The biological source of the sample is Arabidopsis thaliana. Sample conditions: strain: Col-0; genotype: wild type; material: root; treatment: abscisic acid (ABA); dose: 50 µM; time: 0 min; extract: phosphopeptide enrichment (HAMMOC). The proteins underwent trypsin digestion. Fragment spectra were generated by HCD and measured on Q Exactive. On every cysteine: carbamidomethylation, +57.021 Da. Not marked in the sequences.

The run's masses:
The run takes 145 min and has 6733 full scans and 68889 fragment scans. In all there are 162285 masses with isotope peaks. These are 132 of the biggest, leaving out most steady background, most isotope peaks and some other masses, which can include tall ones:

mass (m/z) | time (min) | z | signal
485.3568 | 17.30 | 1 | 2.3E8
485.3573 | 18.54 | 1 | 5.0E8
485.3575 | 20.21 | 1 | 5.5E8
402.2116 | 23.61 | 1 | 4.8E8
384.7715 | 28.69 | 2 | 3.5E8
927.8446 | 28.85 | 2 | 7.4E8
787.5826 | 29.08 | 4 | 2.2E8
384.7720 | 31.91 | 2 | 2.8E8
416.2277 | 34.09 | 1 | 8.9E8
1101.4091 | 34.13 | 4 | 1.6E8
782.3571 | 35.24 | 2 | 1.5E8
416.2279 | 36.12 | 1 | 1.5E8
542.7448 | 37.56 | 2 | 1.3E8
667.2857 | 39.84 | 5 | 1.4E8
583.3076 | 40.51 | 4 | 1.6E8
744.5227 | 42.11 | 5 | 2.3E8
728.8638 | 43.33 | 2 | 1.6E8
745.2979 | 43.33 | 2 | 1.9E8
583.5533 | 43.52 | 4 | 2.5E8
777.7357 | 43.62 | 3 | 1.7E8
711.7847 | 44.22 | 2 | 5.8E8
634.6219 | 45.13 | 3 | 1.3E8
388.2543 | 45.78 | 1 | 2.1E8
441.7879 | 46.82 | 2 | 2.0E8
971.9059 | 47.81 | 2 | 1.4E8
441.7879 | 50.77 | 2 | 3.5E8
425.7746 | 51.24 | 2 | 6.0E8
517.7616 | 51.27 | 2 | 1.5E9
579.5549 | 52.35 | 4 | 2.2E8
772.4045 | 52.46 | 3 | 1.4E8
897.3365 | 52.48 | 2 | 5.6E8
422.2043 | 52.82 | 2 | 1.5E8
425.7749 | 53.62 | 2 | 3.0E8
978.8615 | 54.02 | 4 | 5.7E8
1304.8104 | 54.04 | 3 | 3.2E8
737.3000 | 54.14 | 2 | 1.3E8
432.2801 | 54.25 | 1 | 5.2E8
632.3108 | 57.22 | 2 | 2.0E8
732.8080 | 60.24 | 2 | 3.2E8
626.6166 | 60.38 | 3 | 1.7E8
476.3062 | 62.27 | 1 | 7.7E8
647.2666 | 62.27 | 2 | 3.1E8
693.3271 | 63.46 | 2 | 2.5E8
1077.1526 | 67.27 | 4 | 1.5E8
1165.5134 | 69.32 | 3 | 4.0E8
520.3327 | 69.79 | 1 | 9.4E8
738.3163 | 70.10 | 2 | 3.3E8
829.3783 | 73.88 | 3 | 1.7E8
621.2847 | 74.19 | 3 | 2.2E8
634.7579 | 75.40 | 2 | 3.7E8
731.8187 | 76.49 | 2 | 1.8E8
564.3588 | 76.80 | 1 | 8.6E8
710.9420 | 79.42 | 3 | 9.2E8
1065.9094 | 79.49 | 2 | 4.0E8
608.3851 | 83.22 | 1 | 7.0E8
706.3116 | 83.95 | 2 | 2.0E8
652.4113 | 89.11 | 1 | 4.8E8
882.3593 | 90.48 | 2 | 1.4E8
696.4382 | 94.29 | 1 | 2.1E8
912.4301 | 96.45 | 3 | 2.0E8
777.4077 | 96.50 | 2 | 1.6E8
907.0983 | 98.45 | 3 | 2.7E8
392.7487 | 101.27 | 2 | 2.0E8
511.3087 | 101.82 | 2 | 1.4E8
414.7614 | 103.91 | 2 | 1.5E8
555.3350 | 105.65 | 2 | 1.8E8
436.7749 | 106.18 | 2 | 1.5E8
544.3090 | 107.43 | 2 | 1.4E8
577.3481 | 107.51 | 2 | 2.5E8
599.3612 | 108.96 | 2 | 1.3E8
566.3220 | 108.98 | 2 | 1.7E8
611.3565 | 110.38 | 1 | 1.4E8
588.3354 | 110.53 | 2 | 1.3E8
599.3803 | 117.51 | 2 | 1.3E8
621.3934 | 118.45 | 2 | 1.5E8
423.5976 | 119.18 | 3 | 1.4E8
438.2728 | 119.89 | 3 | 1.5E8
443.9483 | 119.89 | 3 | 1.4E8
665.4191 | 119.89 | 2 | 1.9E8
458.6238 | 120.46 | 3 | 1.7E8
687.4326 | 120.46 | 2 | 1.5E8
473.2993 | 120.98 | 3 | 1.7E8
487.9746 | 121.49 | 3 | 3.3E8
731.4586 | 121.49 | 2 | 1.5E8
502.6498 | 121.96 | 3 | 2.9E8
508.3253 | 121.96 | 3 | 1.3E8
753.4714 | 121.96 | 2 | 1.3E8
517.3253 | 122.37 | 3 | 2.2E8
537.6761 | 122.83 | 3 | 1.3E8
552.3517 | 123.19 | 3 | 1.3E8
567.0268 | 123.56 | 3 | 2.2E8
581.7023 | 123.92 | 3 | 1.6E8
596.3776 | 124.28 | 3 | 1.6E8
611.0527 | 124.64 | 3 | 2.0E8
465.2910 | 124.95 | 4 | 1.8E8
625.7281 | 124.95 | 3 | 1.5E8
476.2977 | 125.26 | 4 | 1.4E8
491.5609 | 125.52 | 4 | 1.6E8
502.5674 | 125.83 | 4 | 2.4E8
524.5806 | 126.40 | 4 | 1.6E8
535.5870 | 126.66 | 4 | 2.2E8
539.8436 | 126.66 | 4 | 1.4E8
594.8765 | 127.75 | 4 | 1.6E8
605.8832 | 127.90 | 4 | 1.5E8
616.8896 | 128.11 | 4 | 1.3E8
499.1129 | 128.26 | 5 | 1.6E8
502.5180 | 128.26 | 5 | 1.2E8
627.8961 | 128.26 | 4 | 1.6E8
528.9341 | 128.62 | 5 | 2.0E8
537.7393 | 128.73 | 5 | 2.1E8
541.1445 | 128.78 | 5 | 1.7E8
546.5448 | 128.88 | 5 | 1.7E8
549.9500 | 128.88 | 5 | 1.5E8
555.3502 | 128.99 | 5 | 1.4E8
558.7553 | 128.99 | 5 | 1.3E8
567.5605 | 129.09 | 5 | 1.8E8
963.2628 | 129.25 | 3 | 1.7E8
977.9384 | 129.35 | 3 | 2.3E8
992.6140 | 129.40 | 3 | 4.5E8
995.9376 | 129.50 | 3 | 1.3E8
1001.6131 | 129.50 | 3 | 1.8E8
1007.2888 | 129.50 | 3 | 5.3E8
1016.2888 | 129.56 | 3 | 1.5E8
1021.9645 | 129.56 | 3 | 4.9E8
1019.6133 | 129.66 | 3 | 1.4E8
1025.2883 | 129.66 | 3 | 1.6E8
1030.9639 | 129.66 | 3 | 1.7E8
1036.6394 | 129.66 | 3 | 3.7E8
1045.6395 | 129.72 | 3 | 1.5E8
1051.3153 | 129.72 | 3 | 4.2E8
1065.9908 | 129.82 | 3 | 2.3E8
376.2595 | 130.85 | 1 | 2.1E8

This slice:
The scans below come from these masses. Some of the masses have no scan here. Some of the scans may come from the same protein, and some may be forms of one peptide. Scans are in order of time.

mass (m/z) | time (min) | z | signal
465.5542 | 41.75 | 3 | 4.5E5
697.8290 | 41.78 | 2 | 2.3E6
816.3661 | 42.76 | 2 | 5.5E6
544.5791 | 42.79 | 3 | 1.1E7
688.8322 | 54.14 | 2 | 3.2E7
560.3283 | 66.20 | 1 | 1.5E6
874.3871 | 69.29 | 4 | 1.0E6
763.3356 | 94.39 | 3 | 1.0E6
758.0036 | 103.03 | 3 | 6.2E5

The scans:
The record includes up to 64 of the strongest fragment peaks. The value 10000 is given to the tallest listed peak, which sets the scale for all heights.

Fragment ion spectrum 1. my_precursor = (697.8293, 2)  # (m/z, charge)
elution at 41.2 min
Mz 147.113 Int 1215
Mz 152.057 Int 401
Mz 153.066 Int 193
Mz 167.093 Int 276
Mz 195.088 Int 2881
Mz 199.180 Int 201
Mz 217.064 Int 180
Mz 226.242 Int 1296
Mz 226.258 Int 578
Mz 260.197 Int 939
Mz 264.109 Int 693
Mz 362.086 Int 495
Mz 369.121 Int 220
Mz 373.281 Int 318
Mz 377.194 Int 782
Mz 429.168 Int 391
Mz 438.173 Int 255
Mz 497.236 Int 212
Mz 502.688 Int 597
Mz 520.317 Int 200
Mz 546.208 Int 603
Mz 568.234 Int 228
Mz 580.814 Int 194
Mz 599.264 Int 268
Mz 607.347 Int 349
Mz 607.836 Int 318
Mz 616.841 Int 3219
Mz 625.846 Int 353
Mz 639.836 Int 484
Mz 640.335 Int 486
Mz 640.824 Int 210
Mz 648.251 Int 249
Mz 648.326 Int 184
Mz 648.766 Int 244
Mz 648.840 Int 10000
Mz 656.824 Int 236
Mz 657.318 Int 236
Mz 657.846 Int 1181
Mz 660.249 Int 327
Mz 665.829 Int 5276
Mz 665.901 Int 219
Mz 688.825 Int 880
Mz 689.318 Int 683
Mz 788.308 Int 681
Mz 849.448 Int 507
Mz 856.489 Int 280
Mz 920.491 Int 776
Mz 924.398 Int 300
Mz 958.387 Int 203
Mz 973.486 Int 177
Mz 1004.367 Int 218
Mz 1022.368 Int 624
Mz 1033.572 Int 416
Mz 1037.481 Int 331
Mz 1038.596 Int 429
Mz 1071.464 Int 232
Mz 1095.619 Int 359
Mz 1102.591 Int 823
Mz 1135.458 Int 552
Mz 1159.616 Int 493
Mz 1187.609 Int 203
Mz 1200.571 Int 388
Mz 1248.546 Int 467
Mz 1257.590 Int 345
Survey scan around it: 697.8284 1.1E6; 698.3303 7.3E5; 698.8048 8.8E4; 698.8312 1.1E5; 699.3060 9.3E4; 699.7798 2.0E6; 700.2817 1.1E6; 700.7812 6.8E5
Peptide: HGS[Phospho]LANQSM[Oxidation]ILK [99%]
Fragment assignments: 648.84 parent-H3PO4²⁺, 665.83 parent-CH4SO²⁺, 195.09 b2, 147.11 y1, 260.20 y2, 688.83 parent-H2O²⁺, 1102.59 y10-H3PO4, 377.19 b4-H3PO4, 920.49 y8, 264.11 b3-H3PO4, 689.32 parent-NH3²⁺, 788.31 b7, 1022.37 b9, 546.21 b5, 502.69 b9-H2O²⁺, 1135.46 b10, 849.45 y7, 362.09 b3, 1159.62 y11-H3PO4, 1248.55 b11, 1033.57 y9, 429.17 b8-H2O²⁺, 1200.57 y10, 607.35 y5, 1257.59 y11, 1037.48 b10-H3PO4, 660.25 b6, 373.28 y3, 924.40 b9-H3PO4, 856.49 y8-CH4SO, 167.09 a2, 438.17 b8²⁺, 1071.46 b10-CH4SO, 568.23 b10²⁺, 1004.37 b9-H2O, 520.32 y4

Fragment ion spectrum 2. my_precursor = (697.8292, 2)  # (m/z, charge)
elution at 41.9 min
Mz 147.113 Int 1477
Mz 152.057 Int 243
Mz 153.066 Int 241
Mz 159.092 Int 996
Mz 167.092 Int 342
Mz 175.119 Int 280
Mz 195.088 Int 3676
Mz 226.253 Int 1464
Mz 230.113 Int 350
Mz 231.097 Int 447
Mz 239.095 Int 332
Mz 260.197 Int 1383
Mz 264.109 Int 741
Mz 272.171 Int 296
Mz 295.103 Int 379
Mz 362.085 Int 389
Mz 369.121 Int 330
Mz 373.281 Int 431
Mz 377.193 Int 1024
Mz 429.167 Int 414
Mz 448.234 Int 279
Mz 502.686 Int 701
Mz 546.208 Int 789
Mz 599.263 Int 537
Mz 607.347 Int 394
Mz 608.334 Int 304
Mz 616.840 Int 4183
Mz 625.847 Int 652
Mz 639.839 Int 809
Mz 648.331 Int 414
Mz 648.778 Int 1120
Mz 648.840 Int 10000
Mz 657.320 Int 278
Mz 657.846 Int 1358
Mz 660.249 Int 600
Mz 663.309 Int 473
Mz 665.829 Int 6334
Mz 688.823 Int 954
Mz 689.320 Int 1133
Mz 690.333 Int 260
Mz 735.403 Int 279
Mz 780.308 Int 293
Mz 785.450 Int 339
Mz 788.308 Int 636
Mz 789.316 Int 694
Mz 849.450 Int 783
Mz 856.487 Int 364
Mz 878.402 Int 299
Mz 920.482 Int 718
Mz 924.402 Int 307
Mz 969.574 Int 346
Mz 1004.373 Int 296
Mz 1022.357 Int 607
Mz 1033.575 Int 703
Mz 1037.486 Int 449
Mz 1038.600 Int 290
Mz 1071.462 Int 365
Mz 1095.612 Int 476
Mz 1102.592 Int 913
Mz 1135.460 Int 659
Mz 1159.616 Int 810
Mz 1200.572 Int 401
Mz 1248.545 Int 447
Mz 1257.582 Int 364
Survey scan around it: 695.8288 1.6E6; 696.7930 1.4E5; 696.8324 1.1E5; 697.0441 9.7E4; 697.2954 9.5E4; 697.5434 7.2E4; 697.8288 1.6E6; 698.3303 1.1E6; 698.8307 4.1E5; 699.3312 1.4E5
The same precursor as scan 1. The peaks in common include scan 1's y2, y3, y5, y7, y8, y9, y10 and y11.
Peptide: HGS[Phospho]LANQSM[Oxidation]ILK [99%]
Fragment assignments: 648.84 parent-H3PO4²⁺, 665.83 parent-CH4SO²⁺, 195.09 b2, 147.11 y1, 260.20 y2, 689.32 parent-NH3²⁺, 377.19 b4-H3PO4, 688.82 parent-H2O²⁺, 1102.59 y10-H3PO4, 1159.62 y11-H3PO4, 546.21 b5, 849.45 y7, 264.11 b3-H3PO4, 920.48 y8, 1033.58 y9, 502.69 b9-H2O²⁺, 1135.46 b10, 788.31 b7, 660.25 b6, 1037.49 b10-H3PO4, 1248.55 b11, 373.28 y3, 429.17 b8-H2O²⁺, 1200.57 y10, 607.35 y5, 362.09 b3, 1071.46 b10-CH4SO, 856.49 y8-CH4SO, 1257.58 y11, 969.57 y9-CH4SO, 167.09 a2, 785.45 y7-CH4SO, 924.40 b9-H3PO4, 1004.37 b9-H2O, 448.23 b5-H3PO4, 735.40 y6, 690.33 b7-H3PO4

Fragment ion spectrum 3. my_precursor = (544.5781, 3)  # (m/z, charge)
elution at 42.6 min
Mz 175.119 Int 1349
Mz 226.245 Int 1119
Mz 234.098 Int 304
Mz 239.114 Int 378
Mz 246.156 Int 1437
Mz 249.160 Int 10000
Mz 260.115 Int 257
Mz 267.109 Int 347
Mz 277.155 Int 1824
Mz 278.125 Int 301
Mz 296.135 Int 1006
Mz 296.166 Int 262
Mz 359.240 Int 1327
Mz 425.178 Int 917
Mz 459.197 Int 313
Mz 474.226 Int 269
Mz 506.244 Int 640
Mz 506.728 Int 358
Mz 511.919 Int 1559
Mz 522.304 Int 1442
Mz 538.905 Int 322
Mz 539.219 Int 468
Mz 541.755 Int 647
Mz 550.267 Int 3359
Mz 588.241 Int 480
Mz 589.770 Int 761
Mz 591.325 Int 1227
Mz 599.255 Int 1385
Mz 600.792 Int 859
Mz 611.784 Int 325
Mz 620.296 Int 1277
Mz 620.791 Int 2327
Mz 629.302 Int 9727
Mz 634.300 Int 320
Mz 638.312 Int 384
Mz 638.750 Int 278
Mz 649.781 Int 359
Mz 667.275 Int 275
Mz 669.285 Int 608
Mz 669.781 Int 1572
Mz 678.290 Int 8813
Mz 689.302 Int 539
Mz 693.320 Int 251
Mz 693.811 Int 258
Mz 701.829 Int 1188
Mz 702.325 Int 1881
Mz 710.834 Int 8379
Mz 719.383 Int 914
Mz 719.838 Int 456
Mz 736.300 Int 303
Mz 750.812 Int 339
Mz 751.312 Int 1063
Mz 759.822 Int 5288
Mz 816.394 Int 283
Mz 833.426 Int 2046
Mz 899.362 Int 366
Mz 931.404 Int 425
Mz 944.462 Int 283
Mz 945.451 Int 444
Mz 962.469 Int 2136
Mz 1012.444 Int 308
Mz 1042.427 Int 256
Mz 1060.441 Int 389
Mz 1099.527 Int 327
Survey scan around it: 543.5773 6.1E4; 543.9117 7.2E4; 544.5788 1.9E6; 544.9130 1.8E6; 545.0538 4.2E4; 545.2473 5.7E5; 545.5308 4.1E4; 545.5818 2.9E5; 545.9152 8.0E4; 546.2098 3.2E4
Peptide: LYGTHENQS[Phospho]YLAR [99%]
Fragment assignments: 249.16 a2, 629.30 y11-H3PO4²⁺, 678.29 y11²⁺, 710.83 y12-H3PO4²⁺, 759.82 y12²⁺, 550.27 y9-H3PO4²⁺, 962.47 y8-H3PO4, 833.43 y7-H3PO4, 277.16 b2, 669.78 y11-NH3²⁺, 511.92 parent-H3PO4³⁺, 522.30 y4, 246.16 y2, 599.26 y9²⁺, 175.12 y1, 359.24 y3, 591.33 y5-H3PO4, 751.31 y12-NH3²⁺, 296.14 int GTH, 425.18 int GTHE, 719.38 y6-H3PO4, 600.79 y10-H3PO4²⁺, 669.29 y11-H2O²⁺, 689.30 y5, 931.40 y7, 1060.44 y8, 239.11 int TH, 649.78 y10²⁺, 506.73 b9-H3PO4²⁺, 267.11 int HE, 750.81 y12-H2O²⁺, 1099.53 y9-H3PO4, 538.91 parent-NH3³⁺, 459.20 int YGTH, 1012.44 b9-H3PO4, 278.13 int GTH-H2O, 296.17 y5-H3PO4²⁺, 1042.43 y8-H2O

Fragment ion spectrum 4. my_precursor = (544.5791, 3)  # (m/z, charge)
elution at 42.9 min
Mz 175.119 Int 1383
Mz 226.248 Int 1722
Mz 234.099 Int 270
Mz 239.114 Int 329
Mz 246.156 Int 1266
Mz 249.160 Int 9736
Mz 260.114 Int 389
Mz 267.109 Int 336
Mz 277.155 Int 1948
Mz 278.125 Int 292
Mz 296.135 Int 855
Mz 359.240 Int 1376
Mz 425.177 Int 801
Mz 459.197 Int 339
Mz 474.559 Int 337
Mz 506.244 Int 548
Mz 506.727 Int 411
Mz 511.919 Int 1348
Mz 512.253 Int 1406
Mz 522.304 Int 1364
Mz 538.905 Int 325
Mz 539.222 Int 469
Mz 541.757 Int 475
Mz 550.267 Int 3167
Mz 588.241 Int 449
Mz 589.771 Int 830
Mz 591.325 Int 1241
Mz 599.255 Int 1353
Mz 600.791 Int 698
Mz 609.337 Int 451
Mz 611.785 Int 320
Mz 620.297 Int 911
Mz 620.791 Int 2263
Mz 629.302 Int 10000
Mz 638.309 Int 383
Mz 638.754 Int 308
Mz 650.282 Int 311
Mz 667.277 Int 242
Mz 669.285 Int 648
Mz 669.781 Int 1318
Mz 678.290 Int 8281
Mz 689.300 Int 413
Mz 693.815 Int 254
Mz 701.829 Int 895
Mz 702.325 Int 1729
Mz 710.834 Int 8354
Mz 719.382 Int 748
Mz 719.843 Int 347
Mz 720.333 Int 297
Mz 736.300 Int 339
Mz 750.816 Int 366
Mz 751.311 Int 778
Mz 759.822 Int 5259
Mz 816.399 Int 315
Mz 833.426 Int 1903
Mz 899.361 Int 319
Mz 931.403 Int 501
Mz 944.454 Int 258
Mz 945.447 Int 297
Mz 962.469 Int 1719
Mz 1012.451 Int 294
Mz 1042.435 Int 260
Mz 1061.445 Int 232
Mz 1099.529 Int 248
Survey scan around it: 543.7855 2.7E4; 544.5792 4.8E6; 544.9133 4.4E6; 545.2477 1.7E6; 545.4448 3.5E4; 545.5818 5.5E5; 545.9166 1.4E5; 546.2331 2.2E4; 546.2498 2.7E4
The same precursor as scan 3 and at about the same time. Recurring here: that scan's y2, y3, y4, y5, y7, y9²⁺, y11²⁺ and y12²⁺.
Peptide: LYGTHENQS[Phospho]YLAR [99%]
Fragment assignments: 629.30 y11-H3PO4²⁺, 249.16 a2, 710.83 y12-H3PO4²⁺, 678.29 y11²⁺, 759.82 y12²⁺, 550.27 y9-H3PO4²⁺, 277.16 b2, 833.43 y7-H3PO4, 962.47 y8-H3PO4, 512.25 parent-H3PO4³⁺ M+1, 175.12 y1, 359.24 y3, 522.30 y4, 599.26 y9²⁺, 511.92 parent-H3PO4³⁺, 669.78 y11-NH3²⁺, 246.16 y2, 591.33 y5-H3PO4, 296.14 int GTH, 425.18 int GTHE, 751.31 y12-NH3²⁺, 719.38 y6-H3PO4, 600.79 y10-H3PO4²⁺, 669.29 y11-H2O²⁺, 931.40 y7, 689.30 y5, 506.73 b9-H3PO4²⁺, 750.82 y12-H2O²⁺, 459.20 int YGTH, 267.11 int HE, 239.11 int TH, 538.91 parent-NH3³⁺, 1012.45 b9-H3PO4, 278.13 int GTH-H2O, 1042.44 y8-H2O, 1099.53 y9-H3PO4

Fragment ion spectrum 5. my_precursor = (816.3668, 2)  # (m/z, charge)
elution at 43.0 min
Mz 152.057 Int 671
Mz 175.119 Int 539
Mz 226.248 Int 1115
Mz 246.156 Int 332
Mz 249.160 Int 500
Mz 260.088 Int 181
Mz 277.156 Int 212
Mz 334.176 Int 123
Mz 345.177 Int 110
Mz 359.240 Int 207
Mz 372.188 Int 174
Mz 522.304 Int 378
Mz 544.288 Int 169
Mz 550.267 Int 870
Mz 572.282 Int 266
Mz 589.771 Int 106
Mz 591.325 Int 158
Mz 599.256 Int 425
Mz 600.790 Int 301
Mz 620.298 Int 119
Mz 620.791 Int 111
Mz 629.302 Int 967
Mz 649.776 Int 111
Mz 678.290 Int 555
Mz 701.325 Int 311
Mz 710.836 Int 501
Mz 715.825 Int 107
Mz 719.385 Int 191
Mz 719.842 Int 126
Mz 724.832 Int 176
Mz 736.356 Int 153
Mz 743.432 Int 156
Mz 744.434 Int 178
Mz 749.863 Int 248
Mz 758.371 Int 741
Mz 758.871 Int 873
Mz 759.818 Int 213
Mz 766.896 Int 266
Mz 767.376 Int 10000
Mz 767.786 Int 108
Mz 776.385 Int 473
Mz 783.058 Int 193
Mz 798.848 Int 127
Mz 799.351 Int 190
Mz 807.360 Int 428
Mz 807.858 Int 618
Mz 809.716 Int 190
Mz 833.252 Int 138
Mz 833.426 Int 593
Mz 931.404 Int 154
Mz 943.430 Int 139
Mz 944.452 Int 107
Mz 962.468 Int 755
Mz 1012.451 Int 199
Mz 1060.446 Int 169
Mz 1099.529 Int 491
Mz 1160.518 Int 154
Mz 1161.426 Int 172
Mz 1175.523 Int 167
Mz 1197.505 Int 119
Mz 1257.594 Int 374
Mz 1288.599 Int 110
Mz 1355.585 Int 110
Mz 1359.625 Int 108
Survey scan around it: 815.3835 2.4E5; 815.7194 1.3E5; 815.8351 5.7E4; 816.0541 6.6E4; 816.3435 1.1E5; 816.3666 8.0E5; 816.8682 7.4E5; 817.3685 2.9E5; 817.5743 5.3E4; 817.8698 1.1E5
The same neutral mass as scan 4, at another charge and at about the same time. The peaks in common include scan 4's y1, y2, y3, y4, y7, y9²⁺, y11²⁺ and y12²⁺.
Peptide: LYGTHENQS[Phospho]YLAR [99%]
Fragment assignments: 767.38 parent-H3PO4²⁺, 629.30 y11-H3PO4²⁺, 550.27 y9-H3PO4²⁺, 962.47 y8-H3PO4, 807.86 parent-NH3²⁺, 833.43 y7-H3PO4, 678.29 y11²⁺, 175.12 y1, 710.84 y12-H3PO4²⁺, 249.16 a2, 1099.53 y9-H3PO4, 807.36 parent-H2O²⁺, 599.26 y9²⁺, 522.30 y4, 1257.59 y11-H3PO4, 246.16 y2, 701.33 b6, 600.79 y10-H3PO4²⁺, 572.28 b5, 759.82 y12²⁺, 277.16 b2, 359.24 y3, 1012.45 b9-H3PO4, 719.39 y6-H3PO4, 799.35 y6-H2O, 544.29 a5, 1060.45 y8, 591.33 y5-H3PO4, 931.40 y7, 943.43 b8, 334.18 b3, 1197.51 y9, 649.78 y10²⁺, 1288.60 b11-H3PO4, 1355.59 y11, 1359.63 b12-H3PO4

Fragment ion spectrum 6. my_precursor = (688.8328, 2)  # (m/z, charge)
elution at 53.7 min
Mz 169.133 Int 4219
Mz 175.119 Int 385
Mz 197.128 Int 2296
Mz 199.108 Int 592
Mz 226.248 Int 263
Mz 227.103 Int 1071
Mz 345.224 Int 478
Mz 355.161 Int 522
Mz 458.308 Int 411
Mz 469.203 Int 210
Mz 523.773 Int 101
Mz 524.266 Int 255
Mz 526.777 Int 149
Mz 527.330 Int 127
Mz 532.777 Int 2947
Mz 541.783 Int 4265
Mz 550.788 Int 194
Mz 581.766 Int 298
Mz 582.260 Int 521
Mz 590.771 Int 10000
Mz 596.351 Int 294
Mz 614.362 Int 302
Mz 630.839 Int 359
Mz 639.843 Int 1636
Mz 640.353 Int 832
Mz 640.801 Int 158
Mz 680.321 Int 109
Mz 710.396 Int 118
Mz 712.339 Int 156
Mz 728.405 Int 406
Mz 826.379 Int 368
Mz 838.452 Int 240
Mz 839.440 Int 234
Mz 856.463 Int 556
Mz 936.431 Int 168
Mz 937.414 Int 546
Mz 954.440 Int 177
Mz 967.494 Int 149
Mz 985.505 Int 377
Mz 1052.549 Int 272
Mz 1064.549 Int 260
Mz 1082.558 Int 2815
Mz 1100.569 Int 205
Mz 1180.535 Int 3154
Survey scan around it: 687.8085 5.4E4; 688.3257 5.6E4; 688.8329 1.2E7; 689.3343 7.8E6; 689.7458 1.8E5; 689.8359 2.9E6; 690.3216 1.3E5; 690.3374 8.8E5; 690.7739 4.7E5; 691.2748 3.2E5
Peptide: PVPEQNSS[Phospho]LGLR [75%]; PVPEQNS[Phospho]SLGLR [25%]
Fragment assignments for the first candidate: 590.77 y10²⁺, 541.78 y10-H3PO4²⁺, 169.13 a2, 1180.54 y10, 1082.56 y10-H3PO4, 197.13 b2, 639.84 parent-H3PO4²⁺, 227.10 int PE, 199.11 int PE-CO, 856.46 y8-H3PO4, 937.41 y8-NH3, 355.16 int PEQ, 582.26 y10-NH3²⁺, 345.22 y3, 458.31 y4, 728.41 y7-H3PO4, 175.12 y1, 985.51 y9-H3PO4, 826.38 y7, 614.36 y6-H3PO4, 581.77 y10-H2O²⁺, 469.20 int PEQN, 954.44 y8, 936.43 y8-H2O, 712.34 y6, 527.33 y5-H3PO4, 680.32 parent-NH3²⁺

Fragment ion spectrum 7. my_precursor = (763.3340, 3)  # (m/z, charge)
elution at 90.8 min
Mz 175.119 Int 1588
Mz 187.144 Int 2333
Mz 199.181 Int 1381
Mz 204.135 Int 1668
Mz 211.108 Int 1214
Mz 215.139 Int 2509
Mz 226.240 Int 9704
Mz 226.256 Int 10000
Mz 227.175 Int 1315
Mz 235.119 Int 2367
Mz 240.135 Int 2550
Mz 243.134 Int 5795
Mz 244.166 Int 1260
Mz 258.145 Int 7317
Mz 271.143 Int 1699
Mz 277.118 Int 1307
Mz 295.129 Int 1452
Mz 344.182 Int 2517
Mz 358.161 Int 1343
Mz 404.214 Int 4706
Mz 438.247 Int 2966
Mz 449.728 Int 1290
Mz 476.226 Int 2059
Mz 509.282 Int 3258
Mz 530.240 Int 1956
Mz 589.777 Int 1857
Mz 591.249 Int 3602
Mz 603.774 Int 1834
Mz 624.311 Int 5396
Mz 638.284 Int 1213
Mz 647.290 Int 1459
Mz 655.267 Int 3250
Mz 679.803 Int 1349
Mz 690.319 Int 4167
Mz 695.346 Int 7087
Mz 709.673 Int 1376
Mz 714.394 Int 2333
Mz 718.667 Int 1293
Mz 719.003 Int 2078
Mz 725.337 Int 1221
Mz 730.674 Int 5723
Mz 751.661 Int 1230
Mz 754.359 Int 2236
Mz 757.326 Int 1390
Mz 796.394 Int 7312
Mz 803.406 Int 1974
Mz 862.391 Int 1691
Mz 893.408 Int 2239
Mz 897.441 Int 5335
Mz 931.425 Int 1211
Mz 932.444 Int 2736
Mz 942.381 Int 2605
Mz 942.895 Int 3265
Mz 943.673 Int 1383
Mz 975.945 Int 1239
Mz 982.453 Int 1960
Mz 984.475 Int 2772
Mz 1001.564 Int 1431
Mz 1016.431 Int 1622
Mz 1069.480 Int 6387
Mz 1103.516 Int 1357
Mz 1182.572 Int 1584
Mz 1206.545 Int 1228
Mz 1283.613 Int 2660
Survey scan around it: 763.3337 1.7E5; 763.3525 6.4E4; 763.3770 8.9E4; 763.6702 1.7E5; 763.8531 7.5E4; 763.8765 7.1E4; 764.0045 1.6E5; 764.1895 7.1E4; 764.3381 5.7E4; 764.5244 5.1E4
Peptide: SGIFPHFGS[Phospho]M[Oxidation]FSTTADAPHGK [95%]
Fragment assignments: 258.15 b3, 796.39 y8, 695.35 y7, 730.67 parent-H3PO4³⁺, 624.31 y6, 897.44 y9, 509.28 y5, 438.25 y4, 984.48 y10, 240.14 b3-H2O, 893.41 y17-H3PO4²⁺, 530.24 b10-H3PO4²⁺, 603.77 b11-H3PO4²⁺, 204.14 y2, 647.29 b12-H3PO4²⁺, 757.33 parent-H2O³⁺, 1206.55 b11-H3PO4

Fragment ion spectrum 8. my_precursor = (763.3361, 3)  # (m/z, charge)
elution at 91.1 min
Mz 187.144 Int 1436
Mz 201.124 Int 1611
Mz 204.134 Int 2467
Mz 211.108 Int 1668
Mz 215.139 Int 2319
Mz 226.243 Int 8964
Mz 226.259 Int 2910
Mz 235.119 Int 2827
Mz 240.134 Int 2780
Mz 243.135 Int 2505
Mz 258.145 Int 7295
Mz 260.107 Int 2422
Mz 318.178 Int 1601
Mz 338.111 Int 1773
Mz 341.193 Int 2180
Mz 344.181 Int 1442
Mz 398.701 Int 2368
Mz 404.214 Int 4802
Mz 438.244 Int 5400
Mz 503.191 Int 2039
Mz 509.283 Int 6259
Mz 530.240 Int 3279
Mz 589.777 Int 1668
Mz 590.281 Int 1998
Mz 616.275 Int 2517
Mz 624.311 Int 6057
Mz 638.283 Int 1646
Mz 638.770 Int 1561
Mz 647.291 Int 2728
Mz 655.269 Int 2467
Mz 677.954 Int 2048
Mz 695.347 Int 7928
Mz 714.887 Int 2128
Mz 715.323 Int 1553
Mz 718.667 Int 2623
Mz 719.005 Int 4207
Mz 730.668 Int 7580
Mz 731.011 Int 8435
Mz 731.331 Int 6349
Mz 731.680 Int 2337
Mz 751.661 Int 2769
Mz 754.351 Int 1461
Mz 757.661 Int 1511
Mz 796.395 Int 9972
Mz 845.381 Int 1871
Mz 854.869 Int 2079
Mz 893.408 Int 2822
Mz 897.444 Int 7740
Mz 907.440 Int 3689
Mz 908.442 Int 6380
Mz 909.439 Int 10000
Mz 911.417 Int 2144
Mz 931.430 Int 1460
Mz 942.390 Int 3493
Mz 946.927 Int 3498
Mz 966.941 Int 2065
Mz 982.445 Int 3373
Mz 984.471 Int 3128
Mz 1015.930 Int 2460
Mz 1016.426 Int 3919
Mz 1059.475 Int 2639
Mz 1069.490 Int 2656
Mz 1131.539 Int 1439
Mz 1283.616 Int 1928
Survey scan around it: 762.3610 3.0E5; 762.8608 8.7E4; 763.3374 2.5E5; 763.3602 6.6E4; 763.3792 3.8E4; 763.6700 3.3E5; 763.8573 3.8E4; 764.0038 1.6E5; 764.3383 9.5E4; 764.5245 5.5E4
The same precursor as scan 7 and at about the same time. Recurring here: scan 7's y2, y4, y5, y6, y7, y8, y9 and y10.
Peptide: SGIFPHFGS[Phospho]M[Oxidation]FSTTADAPHGK [98%]
Fragment assignments: 796.40 y8, 695.35 y7, 897.44 y9, 730.67 parent-H3PO4³⁺, 258.15 b3, 509.28 y5, 624.31 y6, 438.24 y4, 1016.43 y18²⁺ M+1, 942.39 y17²⁺, 530.24 b10-H3PO4²⁺, 984.47 y10, 235.12 int PH, 893.41 y17-H3PO4²⁺, 240.13 b3-H2O, 647.29 b12-H3PO4²⁺, 1059.48 b10-H3PO4, 204.13 y2, 1015.93 y18²⁺, 398.70 y8²⁺, 341.19 y3, 966.94 y18-H3PO4²⁺, 318.18 int GIF, 757.66 parent-NH3³⁺, 1131.54 y11

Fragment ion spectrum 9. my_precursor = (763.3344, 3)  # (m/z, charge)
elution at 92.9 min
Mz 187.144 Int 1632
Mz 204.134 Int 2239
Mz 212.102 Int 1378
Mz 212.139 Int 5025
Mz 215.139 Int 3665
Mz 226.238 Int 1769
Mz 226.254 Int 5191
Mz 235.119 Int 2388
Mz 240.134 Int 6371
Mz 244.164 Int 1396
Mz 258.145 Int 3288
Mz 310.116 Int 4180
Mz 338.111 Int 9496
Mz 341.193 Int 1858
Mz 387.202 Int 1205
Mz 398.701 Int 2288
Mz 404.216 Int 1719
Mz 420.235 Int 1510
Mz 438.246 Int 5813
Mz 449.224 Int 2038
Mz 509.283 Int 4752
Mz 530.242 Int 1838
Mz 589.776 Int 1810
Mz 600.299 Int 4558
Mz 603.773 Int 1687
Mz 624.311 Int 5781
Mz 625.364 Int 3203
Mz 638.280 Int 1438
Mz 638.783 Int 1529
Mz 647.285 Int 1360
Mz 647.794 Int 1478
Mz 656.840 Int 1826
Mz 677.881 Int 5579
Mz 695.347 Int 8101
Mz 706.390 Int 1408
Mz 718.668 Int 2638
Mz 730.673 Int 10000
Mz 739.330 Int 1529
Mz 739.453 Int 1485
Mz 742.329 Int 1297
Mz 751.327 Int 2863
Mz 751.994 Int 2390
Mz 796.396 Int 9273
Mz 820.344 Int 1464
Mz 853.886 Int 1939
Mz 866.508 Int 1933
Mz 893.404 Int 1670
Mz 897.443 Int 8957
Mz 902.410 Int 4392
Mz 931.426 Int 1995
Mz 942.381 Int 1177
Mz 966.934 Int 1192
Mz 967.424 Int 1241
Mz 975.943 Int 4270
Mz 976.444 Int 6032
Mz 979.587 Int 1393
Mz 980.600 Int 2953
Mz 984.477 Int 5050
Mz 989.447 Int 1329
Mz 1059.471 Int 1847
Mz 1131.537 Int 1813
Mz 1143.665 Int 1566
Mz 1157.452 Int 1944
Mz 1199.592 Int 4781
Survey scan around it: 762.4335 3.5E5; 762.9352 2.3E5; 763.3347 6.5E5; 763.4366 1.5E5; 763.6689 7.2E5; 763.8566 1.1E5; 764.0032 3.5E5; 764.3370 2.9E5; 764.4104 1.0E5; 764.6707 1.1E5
The same precursor as scan 7, but 2 min later. A modification may sit on another residue here, which would move the fragments between the two sites. The peaks in common include that scan's y2, y4, y5, y6, y7, y8, y9 and y10.
Peptide: S[Phospho]GIFPHFGSM[Oxidation]FSTTADAPHGK [98%]
Fragment assignments: 730.67 parent-H3PO4³⁺, 338.11 b3, 796.40 y8, 897.44 y9, 695.35 y7, 240.13 b3-H3PO4, 976.44 y18²⁺ M+1, 438.25 y4, 624.31 y6, 984.48 y10, 509.28 y5, 902.41 y17²⁺, 975.94 y18²⁺, 310.12 a3, 235.12 int PH, 398.70 y8²⁺, 204.13 y2, 449.22 y9²⁺, 1157.45 b10, 853.89 y16²⁺, 341.19 y3, 1059.47 b10-H3PO4, 530.24 b10-H3PO4²⁺, 1131.54 y11, 603.77 b11-H3PO4²⁺, 893.40 y17-H2O²⁺, 420.24 y4-H2O, 647.29 b12-H3PO4²⁺, 967.42 y18-NH3²⁺, 387.20 b4-H3PO4, 966.93 y18-H2O²⁺

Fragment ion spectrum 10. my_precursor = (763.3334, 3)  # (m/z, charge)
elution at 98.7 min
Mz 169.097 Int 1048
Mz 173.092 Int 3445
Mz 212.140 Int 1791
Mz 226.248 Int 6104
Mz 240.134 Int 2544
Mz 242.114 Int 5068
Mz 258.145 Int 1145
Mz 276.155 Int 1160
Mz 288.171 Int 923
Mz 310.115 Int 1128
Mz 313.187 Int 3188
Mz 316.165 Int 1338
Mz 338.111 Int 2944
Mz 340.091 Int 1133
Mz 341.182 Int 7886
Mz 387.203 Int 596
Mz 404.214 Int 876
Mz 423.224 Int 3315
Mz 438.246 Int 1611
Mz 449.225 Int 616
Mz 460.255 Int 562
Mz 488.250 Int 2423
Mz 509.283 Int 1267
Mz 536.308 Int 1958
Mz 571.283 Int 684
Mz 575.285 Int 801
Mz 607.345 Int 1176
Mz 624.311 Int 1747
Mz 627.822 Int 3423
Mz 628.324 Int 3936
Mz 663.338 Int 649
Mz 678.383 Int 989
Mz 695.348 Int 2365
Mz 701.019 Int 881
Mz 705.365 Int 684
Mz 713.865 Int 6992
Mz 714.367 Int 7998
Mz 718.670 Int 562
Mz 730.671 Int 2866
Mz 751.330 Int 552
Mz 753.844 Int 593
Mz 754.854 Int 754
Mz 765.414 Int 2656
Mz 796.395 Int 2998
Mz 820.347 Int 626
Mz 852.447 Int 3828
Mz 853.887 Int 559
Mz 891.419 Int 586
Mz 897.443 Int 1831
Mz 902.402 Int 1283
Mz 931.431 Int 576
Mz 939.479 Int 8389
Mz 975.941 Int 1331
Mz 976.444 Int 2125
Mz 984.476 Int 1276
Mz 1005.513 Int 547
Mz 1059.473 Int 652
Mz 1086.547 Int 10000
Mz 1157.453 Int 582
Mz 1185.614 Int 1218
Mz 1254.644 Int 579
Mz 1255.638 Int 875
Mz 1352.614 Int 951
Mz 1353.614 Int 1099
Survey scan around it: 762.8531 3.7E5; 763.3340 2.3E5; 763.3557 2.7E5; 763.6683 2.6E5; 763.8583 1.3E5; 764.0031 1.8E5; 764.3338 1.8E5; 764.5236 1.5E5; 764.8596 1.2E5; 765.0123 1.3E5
The same precursor as scan 7, but 8 min later. A modification may sit on another residue here, which would move the fragments between the two sites. The peaks in common include that scan's y4, y5, y6, y7, y8, y9 and y10.
Peptide: S[Phospho]GIFPHFGSM[Oxidation]FSTTADAPHGK [99%]
Fragment assignments: 796.40 y8, 338.11 b3, 730.67 parent-H3PO4³⁺, 240.13 b3-H3PO4, 695.35 y7, 976.44 y18²⁺ M+1, 897.44 y9, 624.31 y6, 438.25 y4, 975.94 y18²⁺, 902.40 y17²⁺, 984.48 y10, 509.28 y5, 310.12 a3, 1059.47 b10-H3PO4, 449.23 y9²⁺, 387.20 b4-H3PO4, 1157.45 b10, 853.89 y16²⁺

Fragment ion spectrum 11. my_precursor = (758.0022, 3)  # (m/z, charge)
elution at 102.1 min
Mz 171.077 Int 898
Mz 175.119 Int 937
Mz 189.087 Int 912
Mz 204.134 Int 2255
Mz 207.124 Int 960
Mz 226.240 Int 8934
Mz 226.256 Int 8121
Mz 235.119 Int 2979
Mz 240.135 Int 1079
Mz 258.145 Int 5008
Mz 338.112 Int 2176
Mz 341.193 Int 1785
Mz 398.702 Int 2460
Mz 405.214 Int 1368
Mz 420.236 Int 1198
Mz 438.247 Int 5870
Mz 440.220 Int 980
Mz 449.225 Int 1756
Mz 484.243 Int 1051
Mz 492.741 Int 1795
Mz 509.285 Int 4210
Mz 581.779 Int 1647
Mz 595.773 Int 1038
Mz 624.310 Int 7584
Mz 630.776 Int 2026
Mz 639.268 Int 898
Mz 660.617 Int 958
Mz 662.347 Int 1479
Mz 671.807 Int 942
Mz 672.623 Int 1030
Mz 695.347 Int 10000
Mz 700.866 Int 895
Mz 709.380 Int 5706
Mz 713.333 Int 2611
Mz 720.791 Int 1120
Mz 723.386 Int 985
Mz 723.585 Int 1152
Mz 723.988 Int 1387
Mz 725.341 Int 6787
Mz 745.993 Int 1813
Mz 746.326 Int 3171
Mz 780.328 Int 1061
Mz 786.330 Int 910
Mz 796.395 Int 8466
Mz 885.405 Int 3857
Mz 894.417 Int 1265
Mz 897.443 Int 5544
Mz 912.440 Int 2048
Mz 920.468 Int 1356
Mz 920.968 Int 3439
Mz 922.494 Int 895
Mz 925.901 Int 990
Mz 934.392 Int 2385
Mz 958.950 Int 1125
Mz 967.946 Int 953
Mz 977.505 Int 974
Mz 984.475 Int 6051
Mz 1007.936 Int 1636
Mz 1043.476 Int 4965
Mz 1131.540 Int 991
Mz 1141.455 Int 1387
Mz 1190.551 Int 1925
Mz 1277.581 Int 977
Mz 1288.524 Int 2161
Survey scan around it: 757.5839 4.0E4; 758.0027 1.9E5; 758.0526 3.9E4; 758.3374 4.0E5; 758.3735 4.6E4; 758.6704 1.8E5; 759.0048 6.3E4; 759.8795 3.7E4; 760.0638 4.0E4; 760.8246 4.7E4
Against scan 10, this peptide measures about 15.99 Da lighter. The peaks in common include that scan's y4, y5, y6, y7, y8, y9, y9²⁺ and y10. Moved by the same mass: that scan's b10 to 1141.46.
Peptide: SGIFPHFGS[Phospho]MFSTTADAPHGK [99%]
Fragment assignments: 695.35 y7, 796.40 y8, 624.31 y6, 725.34 parent-H3PO4³⁺, 984.48 y10, 438.25 y4, 897.44 y9, 258.15 b3, 1043.48 b10-H3PO4, 509.29 y5, 885.41 y17-H3PO4²⁺, 235.12 int PH, 398.70 y8²⁺, 934.39 y17²⁺, 204.13 y2, 1288.52 b11, 912.44 b9-H3PO4, 1190.55 b11-H3PO4, 492.74 y10²⁺, 341.19 y3, 449.23 y9²⁺, 1007.94 y18²⁺, 1141.46 b10, 405.21 b4, 420.24 y4-H2O, 958.95 y18-H3PO4²⁺, 240.14 b3-H2O, 780.33 b14-H2O²⁺, 595.77 b11-H3PO4²⁺, 1131.54 y11, 440.22 y9-H2O²⁺, 1277.58 b12-H3PO4, 207.12 int PH-CO, 189.09 int ST, 171.08 int ST-H2O

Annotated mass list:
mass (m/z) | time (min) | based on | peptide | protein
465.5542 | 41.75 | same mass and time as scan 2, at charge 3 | HGS[Phospho]LANQSM[Oxidation]ILK | MSSP1
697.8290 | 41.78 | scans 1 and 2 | HGS[Phospho]LANQSM[Oxidation]ILK | MSSP1
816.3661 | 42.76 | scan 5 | LYGTHENQS[Phospho]YLAR | MSSP1
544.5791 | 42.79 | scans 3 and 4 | LYGTHENQS[Phospho]YLAR | MSSP1
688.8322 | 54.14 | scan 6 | PVPEQNSS[Phospho]LGLR (site uncertain) | MSSP1
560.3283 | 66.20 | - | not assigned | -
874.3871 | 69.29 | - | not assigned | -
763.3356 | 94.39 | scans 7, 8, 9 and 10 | S[Phospho]GIFPHFGSM[Oxidation]FSTTADAPHGK | MSSP1
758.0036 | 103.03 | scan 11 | SGIFPHFGS[Phospho]MFSTTADAPHGK | MSSP1

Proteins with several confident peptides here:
- Scans 1, 2, 3, 4, 5, 6, 7, 8, 9, 10 and 11: 4 peptides of Monosaccharide-sensing protein 1 (MSSP1, Q96290). These scans cover residues 258-282, 285-296 and 319-339 of its 734 residues.